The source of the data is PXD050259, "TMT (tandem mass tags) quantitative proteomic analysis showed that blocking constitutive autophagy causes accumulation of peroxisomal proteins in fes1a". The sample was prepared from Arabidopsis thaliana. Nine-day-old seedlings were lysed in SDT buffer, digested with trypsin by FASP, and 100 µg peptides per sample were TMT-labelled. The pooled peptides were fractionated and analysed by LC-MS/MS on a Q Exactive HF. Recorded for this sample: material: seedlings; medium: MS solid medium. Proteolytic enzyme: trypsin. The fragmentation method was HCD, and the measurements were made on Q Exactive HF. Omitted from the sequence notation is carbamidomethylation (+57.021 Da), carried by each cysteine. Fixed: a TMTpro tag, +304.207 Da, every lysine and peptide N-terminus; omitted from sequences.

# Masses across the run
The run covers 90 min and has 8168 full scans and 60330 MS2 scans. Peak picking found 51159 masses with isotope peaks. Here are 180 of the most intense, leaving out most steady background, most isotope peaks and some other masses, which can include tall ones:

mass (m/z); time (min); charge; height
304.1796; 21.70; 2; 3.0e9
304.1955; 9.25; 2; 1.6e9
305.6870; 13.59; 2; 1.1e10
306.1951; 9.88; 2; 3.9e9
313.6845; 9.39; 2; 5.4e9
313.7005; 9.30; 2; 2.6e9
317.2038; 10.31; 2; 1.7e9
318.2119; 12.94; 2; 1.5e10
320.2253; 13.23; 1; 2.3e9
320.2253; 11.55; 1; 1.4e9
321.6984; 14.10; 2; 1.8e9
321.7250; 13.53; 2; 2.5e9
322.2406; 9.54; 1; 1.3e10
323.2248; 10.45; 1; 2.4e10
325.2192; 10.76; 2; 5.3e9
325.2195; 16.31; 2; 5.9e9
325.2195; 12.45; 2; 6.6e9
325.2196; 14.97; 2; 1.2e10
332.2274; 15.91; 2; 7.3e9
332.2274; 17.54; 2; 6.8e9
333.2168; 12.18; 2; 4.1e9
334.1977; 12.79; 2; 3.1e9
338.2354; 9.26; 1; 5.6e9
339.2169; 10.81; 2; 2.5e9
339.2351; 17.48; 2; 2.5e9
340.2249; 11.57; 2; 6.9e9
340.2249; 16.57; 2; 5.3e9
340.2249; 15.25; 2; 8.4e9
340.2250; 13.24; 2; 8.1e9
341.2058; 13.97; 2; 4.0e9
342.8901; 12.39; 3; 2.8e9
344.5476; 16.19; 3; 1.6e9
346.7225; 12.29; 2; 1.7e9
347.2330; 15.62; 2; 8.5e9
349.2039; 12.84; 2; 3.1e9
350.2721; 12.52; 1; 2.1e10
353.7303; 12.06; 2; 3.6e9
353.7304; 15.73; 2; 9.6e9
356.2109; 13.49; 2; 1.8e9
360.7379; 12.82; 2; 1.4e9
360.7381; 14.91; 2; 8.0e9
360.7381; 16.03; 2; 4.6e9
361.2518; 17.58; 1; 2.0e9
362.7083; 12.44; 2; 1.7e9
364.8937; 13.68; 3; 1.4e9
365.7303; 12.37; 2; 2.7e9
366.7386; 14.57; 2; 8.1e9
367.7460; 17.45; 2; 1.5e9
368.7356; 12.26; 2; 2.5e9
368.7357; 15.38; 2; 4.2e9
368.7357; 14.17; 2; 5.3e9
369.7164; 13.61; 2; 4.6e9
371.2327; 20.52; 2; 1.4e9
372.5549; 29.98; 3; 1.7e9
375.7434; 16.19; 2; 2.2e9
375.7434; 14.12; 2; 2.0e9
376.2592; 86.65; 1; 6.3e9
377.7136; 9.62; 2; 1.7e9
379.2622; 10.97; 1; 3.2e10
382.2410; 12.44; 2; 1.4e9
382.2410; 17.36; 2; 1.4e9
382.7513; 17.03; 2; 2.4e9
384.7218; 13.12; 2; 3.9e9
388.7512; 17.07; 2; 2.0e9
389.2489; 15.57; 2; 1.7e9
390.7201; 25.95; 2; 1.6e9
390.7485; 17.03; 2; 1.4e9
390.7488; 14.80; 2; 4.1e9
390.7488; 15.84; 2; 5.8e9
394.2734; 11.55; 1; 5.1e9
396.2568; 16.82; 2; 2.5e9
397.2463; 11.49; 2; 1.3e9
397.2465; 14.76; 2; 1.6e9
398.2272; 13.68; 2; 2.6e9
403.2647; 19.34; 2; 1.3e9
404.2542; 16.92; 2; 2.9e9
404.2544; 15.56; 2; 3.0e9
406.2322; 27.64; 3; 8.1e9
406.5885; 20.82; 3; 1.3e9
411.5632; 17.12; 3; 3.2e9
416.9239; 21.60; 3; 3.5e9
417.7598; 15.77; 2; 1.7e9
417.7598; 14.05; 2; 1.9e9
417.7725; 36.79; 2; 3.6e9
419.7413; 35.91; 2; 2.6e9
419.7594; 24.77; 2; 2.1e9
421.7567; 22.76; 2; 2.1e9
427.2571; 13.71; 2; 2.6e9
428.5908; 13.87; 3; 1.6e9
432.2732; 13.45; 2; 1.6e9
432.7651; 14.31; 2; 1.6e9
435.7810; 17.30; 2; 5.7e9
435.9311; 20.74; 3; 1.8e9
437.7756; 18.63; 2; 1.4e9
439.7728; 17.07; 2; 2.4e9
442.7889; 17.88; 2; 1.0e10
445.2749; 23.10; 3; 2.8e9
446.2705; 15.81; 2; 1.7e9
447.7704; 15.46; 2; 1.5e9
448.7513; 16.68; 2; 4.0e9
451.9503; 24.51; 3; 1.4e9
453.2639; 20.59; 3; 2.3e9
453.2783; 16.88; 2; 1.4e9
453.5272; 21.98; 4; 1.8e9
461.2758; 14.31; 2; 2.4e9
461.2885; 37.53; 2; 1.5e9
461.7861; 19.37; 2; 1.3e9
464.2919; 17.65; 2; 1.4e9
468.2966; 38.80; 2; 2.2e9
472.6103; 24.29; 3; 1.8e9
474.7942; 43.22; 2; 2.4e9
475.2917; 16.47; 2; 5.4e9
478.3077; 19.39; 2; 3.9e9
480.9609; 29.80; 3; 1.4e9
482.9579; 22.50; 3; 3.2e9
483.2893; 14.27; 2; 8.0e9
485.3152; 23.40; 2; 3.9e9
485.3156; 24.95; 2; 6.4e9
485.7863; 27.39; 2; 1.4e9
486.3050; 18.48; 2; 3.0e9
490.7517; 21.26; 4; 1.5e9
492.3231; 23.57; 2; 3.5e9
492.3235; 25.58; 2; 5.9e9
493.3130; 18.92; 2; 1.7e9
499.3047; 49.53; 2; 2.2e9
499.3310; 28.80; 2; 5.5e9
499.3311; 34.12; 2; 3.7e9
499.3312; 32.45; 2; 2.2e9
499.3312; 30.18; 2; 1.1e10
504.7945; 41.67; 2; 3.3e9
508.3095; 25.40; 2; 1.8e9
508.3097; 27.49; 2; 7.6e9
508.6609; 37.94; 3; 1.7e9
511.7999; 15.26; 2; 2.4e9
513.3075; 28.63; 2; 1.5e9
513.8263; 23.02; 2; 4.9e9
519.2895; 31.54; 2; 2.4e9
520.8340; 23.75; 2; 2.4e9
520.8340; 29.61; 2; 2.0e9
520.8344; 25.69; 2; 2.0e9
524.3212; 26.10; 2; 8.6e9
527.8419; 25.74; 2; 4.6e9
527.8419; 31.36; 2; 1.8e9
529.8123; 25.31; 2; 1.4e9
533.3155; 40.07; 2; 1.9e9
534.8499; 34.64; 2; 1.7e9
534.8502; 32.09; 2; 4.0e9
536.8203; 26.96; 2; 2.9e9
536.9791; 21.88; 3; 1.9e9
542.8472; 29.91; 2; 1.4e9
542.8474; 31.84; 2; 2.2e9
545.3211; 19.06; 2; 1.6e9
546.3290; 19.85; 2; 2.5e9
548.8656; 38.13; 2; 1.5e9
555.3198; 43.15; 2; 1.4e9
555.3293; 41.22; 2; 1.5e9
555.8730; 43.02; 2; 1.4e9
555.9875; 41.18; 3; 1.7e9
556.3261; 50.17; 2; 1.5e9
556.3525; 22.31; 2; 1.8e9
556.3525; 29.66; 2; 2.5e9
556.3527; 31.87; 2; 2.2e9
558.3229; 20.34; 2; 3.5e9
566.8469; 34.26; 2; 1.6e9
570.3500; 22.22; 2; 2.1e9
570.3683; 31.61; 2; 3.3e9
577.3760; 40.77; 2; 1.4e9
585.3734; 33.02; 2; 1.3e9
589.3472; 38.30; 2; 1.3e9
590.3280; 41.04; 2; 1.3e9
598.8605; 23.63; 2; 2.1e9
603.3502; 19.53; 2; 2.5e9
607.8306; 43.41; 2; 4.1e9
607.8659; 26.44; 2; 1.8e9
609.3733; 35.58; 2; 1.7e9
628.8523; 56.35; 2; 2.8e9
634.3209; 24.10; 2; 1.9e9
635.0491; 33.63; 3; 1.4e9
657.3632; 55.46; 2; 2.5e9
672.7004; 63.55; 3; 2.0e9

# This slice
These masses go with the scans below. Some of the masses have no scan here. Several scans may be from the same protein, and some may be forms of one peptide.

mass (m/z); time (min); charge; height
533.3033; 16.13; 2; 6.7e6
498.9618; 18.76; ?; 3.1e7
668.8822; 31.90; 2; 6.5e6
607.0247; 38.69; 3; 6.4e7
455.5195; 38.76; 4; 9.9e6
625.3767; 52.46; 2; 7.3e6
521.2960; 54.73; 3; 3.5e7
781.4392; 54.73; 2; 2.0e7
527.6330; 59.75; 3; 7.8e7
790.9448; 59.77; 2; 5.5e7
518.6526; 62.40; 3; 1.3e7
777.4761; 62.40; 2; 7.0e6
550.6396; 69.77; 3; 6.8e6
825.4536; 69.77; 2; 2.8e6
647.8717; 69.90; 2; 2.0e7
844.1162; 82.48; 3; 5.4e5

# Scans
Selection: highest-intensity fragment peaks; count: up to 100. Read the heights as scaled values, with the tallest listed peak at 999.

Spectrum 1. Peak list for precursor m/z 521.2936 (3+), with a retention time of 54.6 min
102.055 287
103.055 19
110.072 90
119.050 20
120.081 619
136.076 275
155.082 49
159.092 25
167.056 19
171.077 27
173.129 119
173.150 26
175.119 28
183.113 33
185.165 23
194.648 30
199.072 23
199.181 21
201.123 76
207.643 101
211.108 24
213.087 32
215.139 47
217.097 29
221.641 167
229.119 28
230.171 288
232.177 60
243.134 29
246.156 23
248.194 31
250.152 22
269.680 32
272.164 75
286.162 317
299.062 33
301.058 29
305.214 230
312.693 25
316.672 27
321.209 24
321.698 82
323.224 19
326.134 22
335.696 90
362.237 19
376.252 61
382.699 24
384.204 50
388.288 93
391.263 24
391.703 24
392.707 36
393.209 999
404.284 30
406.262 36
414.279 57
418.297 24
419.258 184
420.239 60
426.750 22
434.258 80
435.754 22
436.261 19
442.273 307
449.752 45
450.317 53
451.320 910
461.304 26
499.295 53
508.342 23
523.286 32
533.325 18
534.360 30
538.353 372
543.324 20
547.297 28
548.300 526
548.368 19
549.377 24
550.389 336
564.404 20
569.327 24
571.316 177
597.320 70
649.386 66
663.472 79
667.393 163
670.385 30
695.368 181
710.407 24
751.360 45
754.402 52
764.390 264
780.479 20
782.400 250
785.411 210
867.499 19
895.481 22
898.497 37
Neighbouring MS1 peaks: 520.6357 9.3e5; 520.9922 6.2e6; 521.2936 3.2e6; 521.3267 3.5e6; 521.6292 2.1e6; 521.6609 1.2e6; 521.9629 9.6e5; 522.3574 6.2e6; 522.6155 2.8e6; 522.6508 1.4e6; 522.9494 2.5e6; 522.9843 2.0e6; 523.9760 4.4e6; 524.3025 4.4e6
Sequence: NEFSLESK, highly likely; alternatively NEFSIESK, less likely
These differ only by I and L, which have the same mass.
Source protein: Ras-related protein RABA1d (RABA1D, Q9SN35) (or a close relative)
Marked peaks (best match): y1 451.32 | immonium F 120.08 | b2 548.30 | y2 538.35 | immonium E 102.06 | b4-H2O 764.39 | b4 782.40 | cleaved tag 305.21 | b1 419.26 | b3 695.37 | y3 667.39 | y5++ 434.26 | y3-H2O 649.39 | a4 754.40 | y2++ 269.68 | a1 391.26 | b5 895.48 | y4 780.48
Likely interfering peptide: HEVDLLVK, 3+, precursor 520.99. Ions: y2 550.39 | b2 571.32 | y3 663.47 | b3 670.39 | b4 785.41 | b5 898.50

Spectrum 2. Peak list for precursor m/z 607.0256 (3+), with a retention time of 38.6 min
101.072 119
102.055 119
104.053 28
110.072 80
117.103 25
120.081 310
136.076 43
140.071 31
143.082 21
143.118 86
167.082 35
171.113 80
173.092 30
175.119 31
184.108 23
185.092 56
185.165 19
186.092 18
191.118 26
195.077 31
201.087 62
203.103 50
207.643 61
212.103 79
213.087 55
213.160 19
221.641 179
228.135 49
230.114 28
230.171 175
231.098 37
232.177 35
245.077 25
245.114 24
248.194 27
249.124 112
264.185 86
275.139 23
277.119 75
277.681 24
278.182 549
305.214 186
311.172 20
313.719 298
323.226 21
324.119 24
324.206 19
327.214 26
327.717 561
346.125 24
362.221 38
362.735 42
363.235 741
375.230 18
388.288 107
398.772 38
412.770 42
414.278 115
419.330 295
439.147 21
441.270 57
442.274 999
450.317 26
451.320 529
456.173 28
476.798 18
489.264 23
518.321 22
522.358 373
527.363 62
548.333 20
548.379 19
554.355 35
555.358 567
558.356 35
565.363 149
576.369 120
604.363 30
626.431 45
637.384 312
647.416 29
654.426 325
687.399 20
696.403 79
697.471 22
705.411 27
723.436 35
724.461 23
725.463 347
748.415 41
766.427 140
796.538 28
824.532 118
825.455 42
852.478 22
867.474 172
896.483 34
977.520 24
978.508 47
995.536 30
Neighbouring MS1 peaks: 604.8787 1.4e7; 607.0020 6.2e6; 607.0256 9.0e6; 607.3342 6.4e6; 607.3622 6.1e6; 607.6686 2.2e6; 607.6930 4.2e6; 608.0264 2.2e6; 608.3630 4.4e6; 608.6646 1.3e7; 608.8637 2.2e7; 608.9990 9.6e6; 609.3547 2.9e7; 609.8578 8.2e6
Sequence: HLVAVQTEDAK, almost certain
Source protein: Ras-related protein RABA1d (RABA1D, Q9SN35) (or a close relative)
Marked peaks: b1 442.27 | b4++ 363.24 | b2 555.36 | b3++ 327.72 | b2++ 278.18 | y1 451.32 | y2 522.36 | b4 725.46 | b3 654.43 | y3 637.38 | cleaved tag 305.21 | b1++ 221.64 | y5 867.47 | y4 766.43 | immonium Q 101.07 | immonium E 102.06 | b5 824.53 | a1 414.28 | int. VA-CO 143.12 | immonium H 110.07 | int. VA 171.11 | int. QT-H2O 212.10 | a2 527.36 | int. TE-H2O 213.09 | int. TE-CO 203.10 | int. VQ 228.14 | y6-NH3 978.51 | a3 626.43 | b5++ 412.77 | y4-H2O 748.42 | int. TE 231.10 | y6 995.54 | a5 796.54 | int. QT 230.11 | int. ED 245.08 | int. TED 346.13 | y6-H2O 977.52 | y6-H2O++ 489.26 | b7-H2O++ 518.32 | a4 697.47 | int. LV 213.16 | int. LV-CO 185.17 | b6++ 476.80

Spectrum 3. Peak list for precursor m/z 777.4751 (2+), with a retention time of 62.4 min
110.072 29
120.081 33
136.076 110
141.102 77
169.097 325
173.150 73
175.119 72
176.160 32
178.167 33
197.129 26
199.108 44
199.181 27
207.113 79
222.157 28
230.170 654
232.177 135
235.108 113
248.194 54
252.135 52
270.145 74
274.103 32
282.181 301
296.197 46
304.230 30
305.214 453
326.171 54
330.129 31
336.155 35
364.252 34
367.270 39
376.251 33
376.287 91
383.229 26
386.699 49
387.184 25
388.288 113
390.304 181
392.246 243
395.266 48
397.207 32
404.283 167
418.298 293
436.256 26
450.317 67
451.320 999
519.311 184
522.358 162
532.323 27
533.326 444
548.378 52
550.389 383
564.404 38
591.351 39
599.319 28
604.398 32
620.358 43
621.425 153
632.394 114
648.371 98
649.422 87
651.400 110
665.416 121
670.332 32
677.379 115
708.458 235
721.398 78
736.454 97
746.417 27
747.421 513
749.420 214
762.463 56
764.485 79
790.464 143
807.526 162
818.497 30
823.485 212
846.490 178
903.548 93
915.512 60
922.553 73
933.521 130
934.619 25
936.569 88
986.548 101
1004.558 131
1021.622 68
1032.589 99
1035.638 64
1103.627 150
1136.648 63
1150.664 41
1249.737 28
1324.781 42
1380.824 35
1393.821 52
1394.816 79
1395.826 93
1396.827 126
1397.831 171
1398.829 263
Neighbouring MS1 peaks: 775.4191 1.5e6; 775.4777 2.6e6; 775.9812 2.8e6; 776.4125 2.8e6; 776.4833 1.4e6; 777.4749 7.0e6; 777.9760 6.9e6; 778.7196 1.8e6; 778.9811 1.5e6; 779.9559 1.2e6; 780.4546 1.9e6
Sequence: IDVDVSAVK, almost certain
Source protein: Ras-related protein RABA1d (RABA1D, Q9SN35)
Marked peaks: y1 451.32 | b4 747.42 | cleaved tag 305.21 | b2 533.33 | y2 550.39 | b1 418.30 | y4 708.46 | a1 390.30 | b5 846.49 | y5 807.53 | y3 621.43 | b8 1103.63 | b7 1004.56 | b6 933.52 | b3 632.39 | b7-H2O 986.55 | y6 922.55 | y7 1021.62 | y8 1136.65 | b6-H2O 915.51 | a3 604.40 | int. DVD 330.13 | a5 818.50

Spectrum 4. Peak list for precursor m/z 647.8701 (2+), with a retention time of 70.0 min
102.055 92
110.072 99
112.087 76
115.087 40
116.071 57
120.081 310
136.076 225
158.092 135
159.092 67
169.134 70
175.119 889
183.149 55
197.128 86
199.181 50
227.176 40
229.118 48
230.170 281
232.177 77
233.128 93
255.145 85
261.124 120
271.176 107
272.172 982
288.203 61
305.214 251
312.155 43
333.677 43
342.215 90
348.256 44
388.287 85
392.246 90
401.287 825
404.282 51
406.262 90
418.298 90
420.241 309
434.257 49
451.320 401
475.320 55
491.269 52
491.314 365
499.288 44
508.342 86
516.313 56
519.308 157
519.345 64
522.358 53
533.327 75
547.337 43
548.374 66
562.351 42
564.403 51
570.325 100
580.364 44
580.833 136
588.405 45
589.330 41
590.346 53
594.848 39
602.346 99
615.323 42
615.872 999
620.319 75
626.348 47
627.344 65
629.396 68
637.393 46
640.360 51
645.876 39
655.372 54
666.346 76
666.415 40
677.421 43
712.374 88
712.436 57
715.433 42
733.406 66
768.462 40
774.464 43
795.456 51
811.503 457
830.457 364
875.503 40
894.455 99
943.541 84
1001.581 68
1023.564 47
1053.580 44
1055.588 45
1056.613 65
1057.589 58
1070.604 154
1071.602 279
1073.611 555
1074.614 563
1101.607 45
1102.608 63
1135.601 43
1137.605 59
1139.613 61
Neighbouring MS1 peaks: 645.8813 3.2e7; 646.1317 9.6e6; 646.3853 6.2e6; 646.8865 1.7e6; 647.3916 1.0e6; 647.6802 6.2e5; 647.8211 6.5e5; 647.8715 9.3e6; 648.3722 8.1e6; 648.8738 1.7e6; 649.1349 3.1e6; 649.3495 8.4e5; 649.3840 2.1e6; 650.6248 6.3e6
Sequence: DVM(+15.99)LDLLR, almost certain
Source protein: Glucose-1-phosphate adenylyltransferase small subunit, chloroplastic (APS1, P55228)
Marked peaks: prec-CH4SO++ 615.87 | y1 175.12 | y3 401.29 | y7-CH4SO 811.50 | a2 491.31 | b5-CH4SO 830.46 | b1 420.24 | cleaved tag 305.21 | b2 519.31 | y1-NH3 158.09 | y2-NH3 271.18 | b3-CH4SO 602.35 | b5 894.46 | a1 392.25 | b6-CH4SO 943.54 | b3 666.35 | immonium R-NH3 112.09 | y5 629.40 | b7-H2O 1102.61 | y2 288.20 | y6-CH4SO 712.44 | y4 516.31 | y4-NH3 499.29 | b4-CH4SO 715.43 | y7 875.50

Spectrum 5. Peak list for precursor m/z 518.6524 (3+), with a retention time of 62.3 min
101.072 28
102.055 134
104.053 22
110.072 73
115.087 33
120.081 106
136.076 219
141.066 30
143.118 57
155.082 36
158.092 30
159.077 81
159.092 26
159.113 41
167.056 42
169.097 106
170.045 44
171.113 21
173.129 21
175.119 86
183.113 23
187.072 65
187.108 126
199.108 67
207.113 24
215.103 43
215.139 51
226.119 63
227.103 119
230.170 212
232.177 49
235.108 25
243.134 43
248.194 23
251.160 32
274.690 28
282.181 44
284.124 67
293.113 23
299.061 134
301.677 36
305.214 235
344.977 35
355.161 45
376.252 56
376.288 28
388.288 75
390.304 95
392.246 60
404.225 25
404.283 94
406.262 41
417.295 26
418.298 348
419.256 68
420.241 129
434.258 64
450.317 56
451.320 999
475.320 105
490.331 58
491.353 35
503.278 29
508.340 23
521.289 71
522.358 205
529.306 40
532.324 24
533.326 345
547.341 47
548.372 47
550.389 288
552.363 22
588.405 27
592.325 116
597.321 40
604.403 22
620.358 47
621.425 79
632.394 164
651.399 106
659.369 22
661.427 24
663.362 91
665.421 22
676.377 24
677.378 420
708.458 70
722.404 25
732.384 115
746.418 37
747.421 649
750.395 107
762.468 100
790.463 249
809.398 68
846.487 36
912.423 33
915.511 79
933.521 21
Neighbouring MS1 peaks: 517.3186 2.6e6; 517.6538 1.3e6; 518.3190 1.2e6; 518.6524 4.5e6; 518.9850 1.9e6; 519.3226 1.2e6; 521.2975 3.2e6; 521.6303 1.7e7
Same neutral mass as scan 3, at another charge and at about the same time. Shared peaks include scan 3's b3, b4, b5, b6, y1, y2, y3 and y4.
Sequence: IDVDVSAVK, almost certain
Source protein: Ras-related protein RABA1d (RABA1D, Q9SN35)
Marked peaks: y1 451.32 | b4 747.42 | b1 418.30 | b2 533.33 | y2 550.39 | cleaved tag 305.21 | b3 632.39 | a1 390.30 | y3 621.43 | b6-H2O 915.51 | y4 708.46 | b5 846.49 | a3 604.40 | b6 933.52

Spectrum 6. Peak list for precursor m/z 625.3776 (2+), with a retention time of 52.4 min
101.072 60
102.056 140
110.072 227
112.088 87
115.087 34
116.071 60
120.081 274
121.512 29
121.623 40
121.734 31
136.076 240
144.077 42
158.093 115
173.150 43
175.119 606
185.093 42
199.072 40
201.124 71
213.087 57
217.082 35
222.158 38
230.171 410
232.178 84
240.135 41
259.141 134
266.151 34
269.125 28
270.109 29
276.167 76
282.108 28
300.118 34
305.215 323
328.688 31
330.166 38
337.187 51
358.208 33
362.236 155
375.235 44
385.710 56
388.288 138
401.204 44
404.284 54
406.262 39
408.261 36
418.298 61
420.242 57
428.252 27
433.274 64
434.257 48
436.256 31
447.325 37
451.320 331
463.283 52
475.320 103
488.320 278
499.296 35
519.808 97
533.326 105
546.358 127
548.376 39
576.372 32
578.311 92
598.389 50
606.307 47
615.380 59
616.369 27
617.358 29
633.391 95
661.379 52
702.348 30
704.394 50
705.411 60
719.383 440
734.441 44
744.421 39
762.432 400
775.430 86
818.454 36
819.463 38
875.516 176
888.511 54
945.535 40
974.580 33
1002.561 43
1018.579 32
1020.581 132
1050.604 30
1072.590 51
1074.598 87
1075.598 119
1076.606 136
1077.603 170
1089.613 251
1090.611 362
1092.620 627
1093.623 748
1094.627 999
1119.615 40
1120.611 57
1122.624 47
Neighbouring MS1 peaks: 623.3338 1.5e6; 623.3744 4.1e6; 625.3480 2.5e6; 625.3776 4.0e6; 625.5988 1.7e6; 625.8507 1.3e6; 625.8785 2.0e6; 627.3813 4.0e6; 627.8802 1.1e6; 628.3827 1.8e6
Sequence: GIASELVTR, almost certain
Source protein: N-alpha-acetyltransferase MAK3 (MAK3, O80438)
Marked peaks: y1 175.12 | b5 762.43 | cleaved tag 305.22 | y4 488.32 | b6 875.52 | b1 362.24 | immonium E 102.06 | y2-NH3 259.14 | b3 546.36 | y1-NH3 158.09 | b2 475.32 | b4 633.39 | immonium R-NH3 112.09 | y7 775.43 | y2 276.17 | b4-H2O 615.38 | y8 888.51 | y6 704.39 | a5 734.44 | y3 375.24 | int. IASE 401.20 | b5-H2O 744.42 | int. SEL 330.17 | a2 447.33 | y3-NH3 358.21 | b7 974.58 | y5 617.36 | prec-H2O++ 616.37

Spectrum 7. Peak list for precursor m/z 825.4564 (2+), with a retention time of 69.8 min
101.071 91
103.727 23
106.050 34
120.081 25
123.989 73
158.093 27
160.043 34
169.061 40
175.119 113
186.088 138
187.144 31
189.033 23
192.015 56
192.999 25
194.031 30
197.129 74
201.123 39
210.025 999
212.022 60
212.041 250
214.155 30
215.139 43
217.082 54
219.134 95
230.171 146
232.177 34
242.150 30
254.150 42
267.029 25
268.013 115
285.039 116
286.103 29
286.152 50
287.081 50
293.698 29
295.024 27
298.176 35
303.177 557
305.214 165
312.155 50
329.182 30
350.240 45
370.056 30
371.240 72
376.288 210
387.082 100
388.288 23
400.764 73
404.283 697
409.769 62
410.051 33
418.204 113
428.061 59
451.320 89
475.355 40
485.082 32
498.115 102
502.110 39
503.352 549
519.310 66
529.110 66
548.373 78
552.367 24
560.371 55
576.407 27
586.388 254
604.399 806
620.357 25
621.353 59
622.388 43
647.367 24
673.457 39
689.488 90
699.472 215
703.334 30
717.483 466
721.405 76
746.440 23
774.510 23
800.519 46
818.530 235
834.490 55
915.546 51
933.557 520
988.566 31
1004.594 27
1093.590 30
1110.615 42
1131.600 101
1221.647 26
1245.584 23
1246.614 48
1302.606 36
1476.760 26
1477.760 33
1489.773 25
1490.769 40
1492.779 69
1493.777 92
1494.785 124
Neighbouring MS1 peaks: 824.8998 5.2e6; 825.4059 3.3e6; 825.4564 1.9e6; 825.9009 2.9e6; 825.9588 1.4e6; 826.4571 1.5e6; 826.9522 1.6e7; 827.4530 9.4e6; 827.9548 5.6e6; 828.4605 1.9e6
Sequence: VDTTILGLDDQR, almost certain
Source protein: Glucose-1-phosphate adenylyltransferase small subunit, chloroplastic (APS1, P55228)
Marked peaks: b1 404.28 | y2 303.18 | a1 376.29 | cleaved tag 305.21 | y3 418.20 | y1 175.12 | y10 1131.60 | immonium Q 101.07 | b4 721.41 | b2 519.31 | b5 834.49 | y2-NH3 286.15 | y6 703.33 | y1-NH3 158.09 | b7 1004.59 | b3 620.36

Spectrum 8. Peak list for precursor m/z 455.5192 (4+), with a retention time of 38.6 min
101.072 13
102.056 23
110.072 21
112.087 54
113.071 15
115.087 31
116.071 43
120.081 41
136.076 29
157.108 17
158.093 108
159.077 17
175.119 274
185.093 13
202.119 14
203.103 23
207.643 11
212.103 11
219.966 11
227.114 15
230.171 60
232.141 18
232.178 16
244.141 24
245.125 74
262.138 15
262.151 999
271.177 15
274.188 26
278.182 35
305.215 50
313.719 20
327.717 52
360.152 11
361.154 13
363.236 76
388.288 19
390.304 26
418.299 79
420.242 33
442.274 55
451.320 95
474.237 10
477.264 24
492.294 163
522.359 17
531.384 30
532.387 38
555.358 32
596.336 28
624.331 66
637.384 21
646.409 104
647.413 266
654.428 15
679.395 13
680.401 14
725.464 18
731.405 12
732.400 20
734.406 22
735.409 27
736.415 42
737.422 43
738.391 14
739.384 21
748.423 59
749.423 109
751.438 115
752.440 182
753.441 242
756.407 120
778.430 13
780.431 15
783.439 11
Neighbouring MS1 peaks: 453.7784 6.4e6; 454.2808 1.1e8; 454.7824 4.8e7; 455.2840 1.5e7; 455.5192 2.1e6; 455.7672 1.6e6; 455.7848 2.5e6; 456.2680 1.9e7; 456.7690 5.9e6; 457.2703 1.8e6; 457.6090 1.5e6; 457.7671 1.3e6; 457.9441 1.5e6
The same neutral mass as scan 2, in a different charge state and at about the same time. Shared peaks include scan 2's b2++, b3, b3++, b4, b4++, y1, y2 and y3.
Sequence: HLVAVQTEDAK, highly likely
Source protein: Ras-related protein RABA1d (RABA1D, Q9SN35) (or a close relative)
Marked peaks: y1 451.32 | b4++ 363.24 | y4-H2O 748.42 | b1 442.27 | b3++ 327.72 | cleaved tag 305.22 | b2++ 278.18 | b2 555.36 | immonium E 102.06 | immonium H 110.07 | y3 637.38 | b4 725.46 | y2 522.36 | b3 654.43 | y10-H2O++ 680.40 | immonium Q 101.07

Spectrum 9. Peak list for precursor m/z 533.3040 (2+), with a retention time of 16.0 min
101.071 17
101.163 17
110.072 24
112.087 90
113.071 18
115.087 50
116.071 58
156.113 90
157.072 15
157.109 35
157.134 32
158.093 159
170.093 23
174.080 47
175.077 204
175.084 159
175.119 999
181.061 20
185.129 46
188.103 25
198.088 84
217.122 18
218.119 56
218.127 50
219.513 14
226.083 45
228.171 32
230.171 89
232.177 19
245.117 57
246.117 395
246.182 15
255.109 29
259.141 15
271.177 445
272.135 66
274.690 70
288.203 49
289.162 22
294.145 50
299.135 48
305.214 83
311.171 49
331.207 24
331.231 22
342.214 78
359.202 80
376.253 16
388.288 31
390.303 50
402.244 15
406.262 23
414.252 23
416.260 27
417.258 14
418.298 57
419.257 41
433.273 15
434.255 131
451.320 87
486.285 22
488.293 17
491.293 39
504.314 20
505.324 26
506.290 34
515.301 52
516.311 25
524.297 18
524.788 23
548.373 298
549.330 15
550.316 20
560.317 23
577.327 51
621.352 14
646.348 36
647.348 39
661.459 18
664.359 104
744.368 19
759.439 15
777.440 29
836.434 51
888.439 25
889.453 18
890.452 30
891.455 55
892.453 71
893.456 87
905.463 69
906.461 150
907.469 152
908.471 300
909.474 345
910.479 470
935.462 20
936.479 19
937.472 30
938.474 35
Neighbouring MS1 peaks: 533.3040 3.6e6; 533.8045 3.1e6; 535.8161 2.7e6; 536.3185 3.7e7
Sequence: NSASLNR, almost certain
Source protein: Glucose-1-phosphate adenylyltransferase small subunit, chloroplastic (APS1, P55228) (or a close relative)
Marked peaks: y1 175.12 | y1-NH3 158.09 | b4 664.36 | immonium R-NH3 112.09 | cleaved tag 305.21 | y2-NH3 272.14 | b3 577.33 | b1 419.26 | y6 647.35 | b4-H2O 646.35 | y1-H2O 157.11 | b2 506.29 | b5 777.44 | prec-NH3++ 524.79 | y5 560.32 | y2 289.16 | prec-H2O++ 524.30 | y3 402.24 | a3 549.33 | b5-H2O 759.44

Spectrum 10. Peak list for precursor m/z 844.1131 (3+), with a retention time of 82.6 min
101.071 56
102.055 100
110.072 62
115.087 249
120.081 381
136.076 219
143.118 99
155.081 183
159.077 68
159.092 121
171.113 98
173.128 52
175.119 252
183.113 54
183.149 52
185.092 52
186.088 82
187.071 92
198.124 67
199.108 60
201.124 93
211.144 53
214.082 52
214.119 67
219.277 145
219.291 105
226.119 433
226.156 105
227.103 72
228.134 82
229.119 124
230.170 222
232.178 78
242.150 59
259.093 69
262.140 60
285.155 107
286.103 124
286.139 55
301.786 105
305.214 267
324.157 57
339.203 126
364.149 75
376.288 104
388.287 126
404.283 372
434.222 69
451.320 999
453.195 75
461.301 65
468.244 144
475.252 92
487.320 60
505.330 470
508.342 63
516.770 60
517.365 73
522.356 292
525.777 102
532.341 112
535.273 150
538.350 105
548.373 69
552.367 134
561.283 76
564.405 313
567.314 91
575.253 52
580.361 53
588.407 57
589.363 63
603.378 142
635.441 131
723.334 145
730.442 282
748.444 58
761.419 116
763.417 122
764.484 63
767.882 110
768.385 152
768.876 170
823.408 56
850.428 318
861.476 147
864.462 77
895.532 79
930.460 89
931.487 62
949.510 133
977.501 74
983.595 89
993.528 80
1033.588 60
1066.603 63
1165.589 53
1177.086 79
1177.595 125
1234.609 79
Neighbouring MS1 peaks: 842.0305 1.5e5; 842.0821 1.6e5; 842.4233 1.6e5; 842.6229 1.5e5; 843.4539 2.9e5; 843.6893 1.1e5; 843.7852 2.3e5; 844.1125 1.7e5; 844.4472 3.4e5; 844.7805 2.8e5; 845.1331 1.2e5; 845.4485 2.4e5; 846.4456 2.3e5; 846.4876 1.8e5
Sequence: MLDADVTDSVIGEGCVIK, highly likely
Source protein: Glucose-1-phosphate adenylyltransferase small subunit, chloroplastic (APS1, P55228)
Marked peaks: y1 451.32 | b5 850.43 | y2 564.41 | cleaved tag 305.21 | b6 949.51 | immonium E 102.06 | b9-H2O 1234.61 | y7 1066.60 | b6-H2O 931.49 | b8 1165.59
Likely interfering peptide: VQACTQEEVNAVMELAK, 3+, precursor 843.44. Ions: b3 603.38 | y3 635.44 | b4 763.42 | y4 764.48 | b5 864.46 | y5 895.53

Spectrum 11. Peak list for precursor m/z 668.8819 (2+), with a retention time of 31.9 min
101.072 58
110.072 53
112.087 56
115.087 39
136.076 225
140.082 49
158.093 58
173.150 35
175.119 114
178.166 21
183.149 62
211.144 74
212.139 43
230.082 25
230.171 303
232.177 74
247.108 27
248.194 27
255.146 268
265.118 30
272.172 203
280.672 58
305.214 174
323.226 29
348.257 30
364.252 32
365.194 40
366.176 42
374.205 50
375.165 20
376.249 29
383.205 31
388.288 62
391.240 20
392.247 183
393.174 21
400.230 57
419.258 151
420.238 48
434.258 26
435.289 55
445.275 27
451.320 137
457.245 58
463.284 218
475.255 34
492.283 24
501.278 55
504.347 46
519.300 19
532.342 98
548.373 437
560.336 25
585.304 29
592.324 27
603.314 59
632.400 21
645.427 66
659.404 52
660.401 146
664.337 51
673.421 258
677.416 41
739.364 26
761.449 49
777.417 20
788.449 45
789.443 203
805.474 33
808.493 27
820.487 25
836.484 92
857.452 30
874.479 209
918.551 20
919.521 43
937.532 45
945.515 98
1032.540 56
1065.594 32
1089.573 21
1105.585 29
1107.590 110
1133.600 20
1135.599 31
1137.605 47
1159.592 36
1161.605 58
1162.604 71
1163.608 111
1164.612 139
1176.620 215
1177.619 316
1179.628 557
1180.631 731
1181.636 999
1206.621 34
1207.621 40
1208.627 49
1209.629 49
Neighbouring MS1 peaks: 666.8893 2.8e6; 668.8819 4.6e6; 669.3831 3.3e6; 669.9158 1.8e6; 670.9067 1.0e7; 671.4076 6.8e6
Sequence: SAPIYTQPR, almost certain
Source protein: Glucose-1-phosphate adenylyltransferase small subunit, chloroplastic (APS1, P55228)
Marked peaks: y2-NH3 255.15 | b4 673.42 | immonium Y 136.08 | b2 463.28 | y7 874.48 | y2 272.17 | b1 392.25 | cleaved tag 305.21 | y1 175.12 | a3 532.34 | y8 945.52 | b5 836.48 | a4 645.43 | int. PIYTQ 603.31 | immonium Q 101.07 | y1-NH3 158.09 | y3 400.23 | immonium R-NH3 112.09 | y4 501.28 | a2 435.29 | y5 664.34 | int. PIY 374.21 | b6 937.53 | b6-H2O 919.52 | int. PIYT 475.26 | b7 1065.59 | a1 364.25 | y3-NH3 383.21 | y7-NH3 857.45 | b2-H2O 445.28 | a5 808.49 | b3 560.34 | int. YTQ 393.17 | int. YTQ-H2O 375.17

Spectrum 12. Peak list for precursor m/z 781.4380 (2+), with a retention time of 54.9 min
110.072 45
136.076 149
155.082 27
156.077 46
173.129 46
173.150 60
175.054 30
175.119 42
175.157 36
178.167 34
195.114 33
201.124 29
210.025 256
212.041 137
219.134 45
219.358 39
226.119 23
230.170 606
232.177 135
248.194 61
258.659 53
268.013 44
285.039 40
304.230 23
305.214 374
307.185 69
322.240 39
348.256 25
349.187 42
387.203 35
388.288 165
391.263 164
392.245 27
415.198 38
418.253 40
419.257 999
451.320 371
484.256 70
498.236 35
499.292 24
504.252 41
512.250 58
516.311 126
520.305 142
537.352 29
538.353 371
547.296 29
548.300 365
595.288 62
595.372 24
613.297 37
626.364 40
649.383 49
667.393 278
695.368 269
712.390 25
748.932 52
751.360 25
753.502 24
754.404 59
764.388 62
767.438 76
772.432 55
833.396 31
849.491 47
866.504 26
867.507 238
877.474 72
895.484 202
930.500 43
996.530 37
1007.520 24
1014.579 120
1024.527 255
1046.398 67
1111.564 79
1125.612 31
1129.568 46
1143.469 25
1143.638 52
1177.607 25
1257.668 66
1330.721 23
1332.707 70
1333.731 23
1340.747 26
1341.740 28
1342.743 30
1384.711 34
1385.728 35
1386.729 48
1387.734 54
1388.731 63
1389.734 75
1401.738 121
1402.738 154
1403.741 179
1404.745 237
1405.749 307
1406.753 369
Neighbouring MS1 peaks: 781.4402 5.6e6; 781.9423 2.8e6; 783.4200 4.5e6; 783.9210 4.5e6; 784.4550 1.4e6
Same neutral mass as scan 1, at another charge and at about the same time. The peaks in common include scan 1's b1, b2, b3, b5, y1, y2 and y3.
Sequence: NEFSLESK, highly likely; alternatively NEFSIESK, less likely
These differ only by I and L, which have the same mass.
Source protein: Ras-related protein RABA1d (RABA1D, Q9SN35) (or a close relative)
Marked peaks (best match): b1 419.26 | cleaved tag 305.21 | y1 451.32 | y2 538.35 | b2 548.30 | y3 667.39 | b3 695.37 | b6 1024.53 | y5 867.51 | b5 895.48 | a1 391.26 | a2 520.31 | y6 1014.58 | b7 1111.56 | b5-H2O 877.47 | b4-H2O 764.39 | prec-H2O++ 772.43 | y3-H2O 649.38 | int. SL-CO 173.13 | a6 996.53 | y7-H2O 1125.61 | int. SL 201.12

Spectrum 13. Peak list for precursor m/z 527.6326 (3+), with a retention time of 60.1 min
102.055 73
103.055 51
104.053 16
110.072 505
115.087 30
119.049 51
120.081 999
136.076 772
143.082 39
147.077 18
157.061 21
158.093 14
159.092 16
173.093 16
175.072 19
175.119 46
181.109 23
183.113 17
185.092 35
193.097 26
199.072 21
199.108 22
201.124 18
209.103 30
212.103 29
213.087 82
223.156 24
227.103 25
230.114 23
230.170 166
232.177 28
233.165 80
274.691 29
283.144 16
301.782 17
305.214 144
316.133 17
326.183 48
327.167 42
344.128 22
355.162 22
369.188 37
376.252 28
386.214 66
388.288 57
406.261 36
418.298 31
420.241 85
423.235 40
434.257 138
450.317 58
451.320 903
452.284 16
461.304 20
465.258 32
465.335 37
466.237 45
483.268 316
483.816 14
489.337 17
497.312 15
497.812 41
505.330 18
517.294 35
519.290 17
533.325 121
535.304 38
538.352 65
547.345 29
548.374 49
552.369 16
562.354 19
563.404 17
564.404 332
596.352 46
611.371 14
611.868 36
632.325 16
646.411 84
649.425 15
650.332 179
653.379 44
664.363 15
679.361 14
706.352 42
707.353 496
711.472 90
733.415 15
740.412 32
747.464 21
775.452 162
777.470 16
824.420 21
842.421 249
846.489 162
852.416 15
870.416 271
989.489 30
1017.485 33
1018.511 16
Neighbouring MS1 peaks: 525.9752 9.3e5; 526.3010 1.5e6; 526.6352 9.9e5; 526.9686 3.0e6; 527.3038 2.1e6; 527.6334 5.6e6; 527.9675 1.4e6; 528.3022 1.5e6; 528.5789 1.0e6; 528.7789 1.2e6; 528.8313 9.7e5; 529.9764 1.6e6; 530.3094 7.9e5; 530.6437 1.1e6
Sequence: ETDGYFIK, almost certain
Source protein: Glucose-1-phosphate adenylyltransferase small subunit, chloroplastic (APS1, P55228)
Marked peaks: immonium F 120.08 | y1 451.32 | immonium Y 136.08 | b4 707.35 | y2 564.40 | b5 870.42 | a5 842.42 | b3 650.33 | cleaved tag 305.21 | b1 434.26 | y3 711.47 | immonium E 102.06 | b2 535.30 | a1 406.26 | b2-H2O 517.29 | b6 1017.49 | a6 989.49 | b3-H2O 632.33 | a4 679.36

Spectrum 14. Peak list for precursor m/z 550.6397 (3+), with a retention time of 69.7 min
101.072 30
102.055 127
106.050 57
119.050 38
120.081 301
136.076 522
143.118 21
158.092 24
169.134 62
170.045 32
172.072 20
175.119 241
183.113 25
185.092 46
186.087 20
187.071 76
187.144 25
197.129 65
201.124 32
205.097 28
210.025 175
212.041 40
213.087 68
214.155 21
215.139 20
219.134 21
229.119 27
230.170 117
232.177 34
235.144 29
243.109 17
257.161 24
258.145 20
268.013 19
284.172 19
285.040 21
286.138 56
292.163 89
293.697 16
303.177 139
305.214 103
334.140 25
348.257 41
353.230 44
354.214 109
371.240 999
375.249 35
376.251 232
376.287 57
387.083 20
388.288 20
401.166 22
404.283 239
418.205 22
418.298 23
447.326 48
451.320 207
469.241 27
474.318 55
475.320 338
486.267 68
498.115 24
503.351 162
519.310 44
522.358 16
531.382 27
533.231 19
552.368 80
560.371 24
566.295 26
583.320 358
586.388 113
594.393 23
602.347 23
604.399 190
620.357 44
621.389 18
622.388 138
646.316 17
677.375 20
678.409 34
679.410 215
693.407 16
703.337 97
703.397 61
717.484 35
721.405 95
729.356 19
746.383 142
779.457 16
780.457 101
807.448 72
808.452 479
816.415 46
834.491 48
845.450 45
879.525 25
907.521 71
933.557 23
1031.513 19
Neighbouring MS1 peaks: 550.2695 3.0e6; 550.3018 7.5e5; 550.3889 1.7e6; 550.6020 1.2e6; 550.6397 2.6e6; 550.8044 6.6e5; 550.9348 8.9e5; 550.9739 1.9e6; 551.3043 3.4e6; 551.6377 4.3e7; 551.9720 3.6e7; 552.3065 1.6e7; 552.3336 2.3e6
The same neutral mass as scan 7, in a different charge state and at about the same time. Recurring here: that scan's b2, b3, b4, b5, y1, y2, y3 and y6.
Sequence: VDTTILGLDDQR, highly likely
Source protein: Glucose-1-phosphate adenylyltransferase small subunit, chloroplastic (APS1, P55228)
Marked peaks: y1 175.12 | b1 404.28 | y2 303.18 | cleaved tag 305.21 | y6 703.34 | b4 721.41 | b4-H2O 703.40 | a1 376.29 | b5 834.49 | y7 816.42 | b2 519.31 | b3 620.36 | immonium Q 101.07 | y1-NH3 158.09 | b3-H2O 602.35 | y3 418.21 | y4 533.23 | y5 646.32 | a4 693.41

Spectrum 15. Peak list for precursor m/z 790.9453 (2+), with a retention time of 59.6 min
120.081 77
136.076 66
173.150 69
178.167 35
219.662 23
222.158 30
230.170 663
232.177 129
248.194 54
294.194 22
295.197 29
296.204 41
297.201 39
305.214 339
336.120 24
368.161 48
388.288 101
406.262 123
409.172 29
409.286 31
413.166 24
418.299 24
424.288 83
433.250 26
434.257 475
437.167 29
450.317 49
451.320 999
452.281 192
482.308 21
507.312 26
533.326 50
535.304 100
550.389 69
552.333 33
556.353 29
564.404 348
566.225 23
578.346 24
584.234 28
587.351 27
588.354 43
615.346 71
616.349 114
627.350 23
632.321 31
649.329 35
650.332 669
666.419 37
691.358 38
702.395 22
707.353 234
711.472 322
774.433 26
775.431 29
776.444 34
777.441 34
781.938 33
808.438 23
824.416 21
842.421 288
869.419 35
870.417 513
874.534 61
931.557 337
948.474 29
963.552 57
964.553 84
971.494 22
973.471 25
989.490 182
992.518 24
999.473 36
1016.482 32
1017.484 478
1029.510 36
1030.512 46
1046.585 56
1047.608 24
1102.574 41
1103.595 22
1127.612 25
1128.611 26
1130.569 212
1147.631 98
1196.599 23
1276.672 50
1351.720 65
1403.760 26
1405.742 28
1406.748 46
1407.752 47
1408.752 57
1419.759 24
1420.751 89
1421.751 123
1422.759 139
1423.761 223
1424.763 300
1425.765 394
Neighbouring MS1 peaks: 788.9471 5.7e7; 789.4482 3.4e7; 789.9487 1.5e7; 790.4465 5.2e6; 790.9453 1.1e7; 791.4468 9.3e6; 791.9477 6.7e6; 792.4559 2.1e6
The same neutral mass as scan 13, in a different charge state and at about the same time. Recurring here: that scan's b2, b3, b4, b5, b6, y1, y2 and y3.
Sequence: ETDGYFIK, almost certain
Source protein: Glucose-1-phosphate adenylyltransferase small subunit, chloroplastic (APS1, P55228)
Marked peaks: y1 451.32 | b3 650.33 | b5 870.42 | b6 1017.48 | b1 434.26 | y2 564.40 | cleaved tag 305.21 | y5 931.56 | y3 711.47 | a5 842.42 | b4 707.35 | b7 1130.57 | a6 989.49 | a1 406.26 | b2 535.30 | y7 1147.63 | immonium F 120.08 | immonium Y 136.08 | y4 874.53 | y6 1046.59 | int. GYF 368.16 | a7 1102.57 | b6-H2O 999.47 | prec-H2O++ 781.94 | b3-H2O 632.32 | int. TDGY 437.17 | a2 507.31 | int. DGY 336.12

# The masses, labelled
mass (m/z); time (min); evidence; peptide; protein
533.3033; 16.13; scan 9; NSASLNR; APS1 (or a close relative)
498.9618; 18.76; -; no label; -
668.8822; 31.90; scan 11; SAPIYTQPR; APS1
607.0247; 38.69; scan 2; HLVAVQTEDAK; RABA1D (or a close relative)
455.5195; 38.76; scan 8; HLVAVQTEDAK; RABA1D (or a close relative)
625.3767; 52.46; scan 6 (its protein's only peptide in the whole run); GIASELVTR; MAK3 (rests on one peptide)
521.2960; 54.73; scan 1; NEFSLESK; RABA1D (or a close relative)
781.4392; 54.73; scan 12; NEFSLESK; RABA1D (or a close relative)
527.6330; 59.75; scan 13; ETDGYFIK; APS1
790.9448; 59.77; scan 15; ETDGYFIK; APS1
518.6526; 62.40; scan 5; IDVDVSAVK; RABA1D
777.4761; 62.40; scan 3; IDVDVSAVK; RABA1D
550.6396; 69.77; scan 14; VDTTILGLDDQR; APS1
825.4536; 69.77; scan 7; VDTTILGLDDQR; APS1
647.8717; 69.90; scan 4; DVM(+15.99)LDLLR; APS1
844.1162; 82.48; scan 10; MLDADVTDSVIGEGCVIK; APS1

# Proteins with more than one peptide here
- Scans 1, 2, 3, 5, 8 and 12: 3 peptides of Ras-related protein RABA1d (RABA1D, Q9SN35). These scans cover residues 36-43, 132-142 and 199-207 of its 214 residues. 2 of the peptides could also come from a close relative.
- Scans 4, 7, 9, 10, 11, 13, 14 and 15: 6 peptides of Glucose-1-phosphate adenylyltransferase small subunit, chloroplastic (APS1, P55228). These scans cover residues 146-152, 278-289, 307-314, 377-385, 392-409 and 495-502 of its 520 residues. 1 of the peptides could also come from a close relative.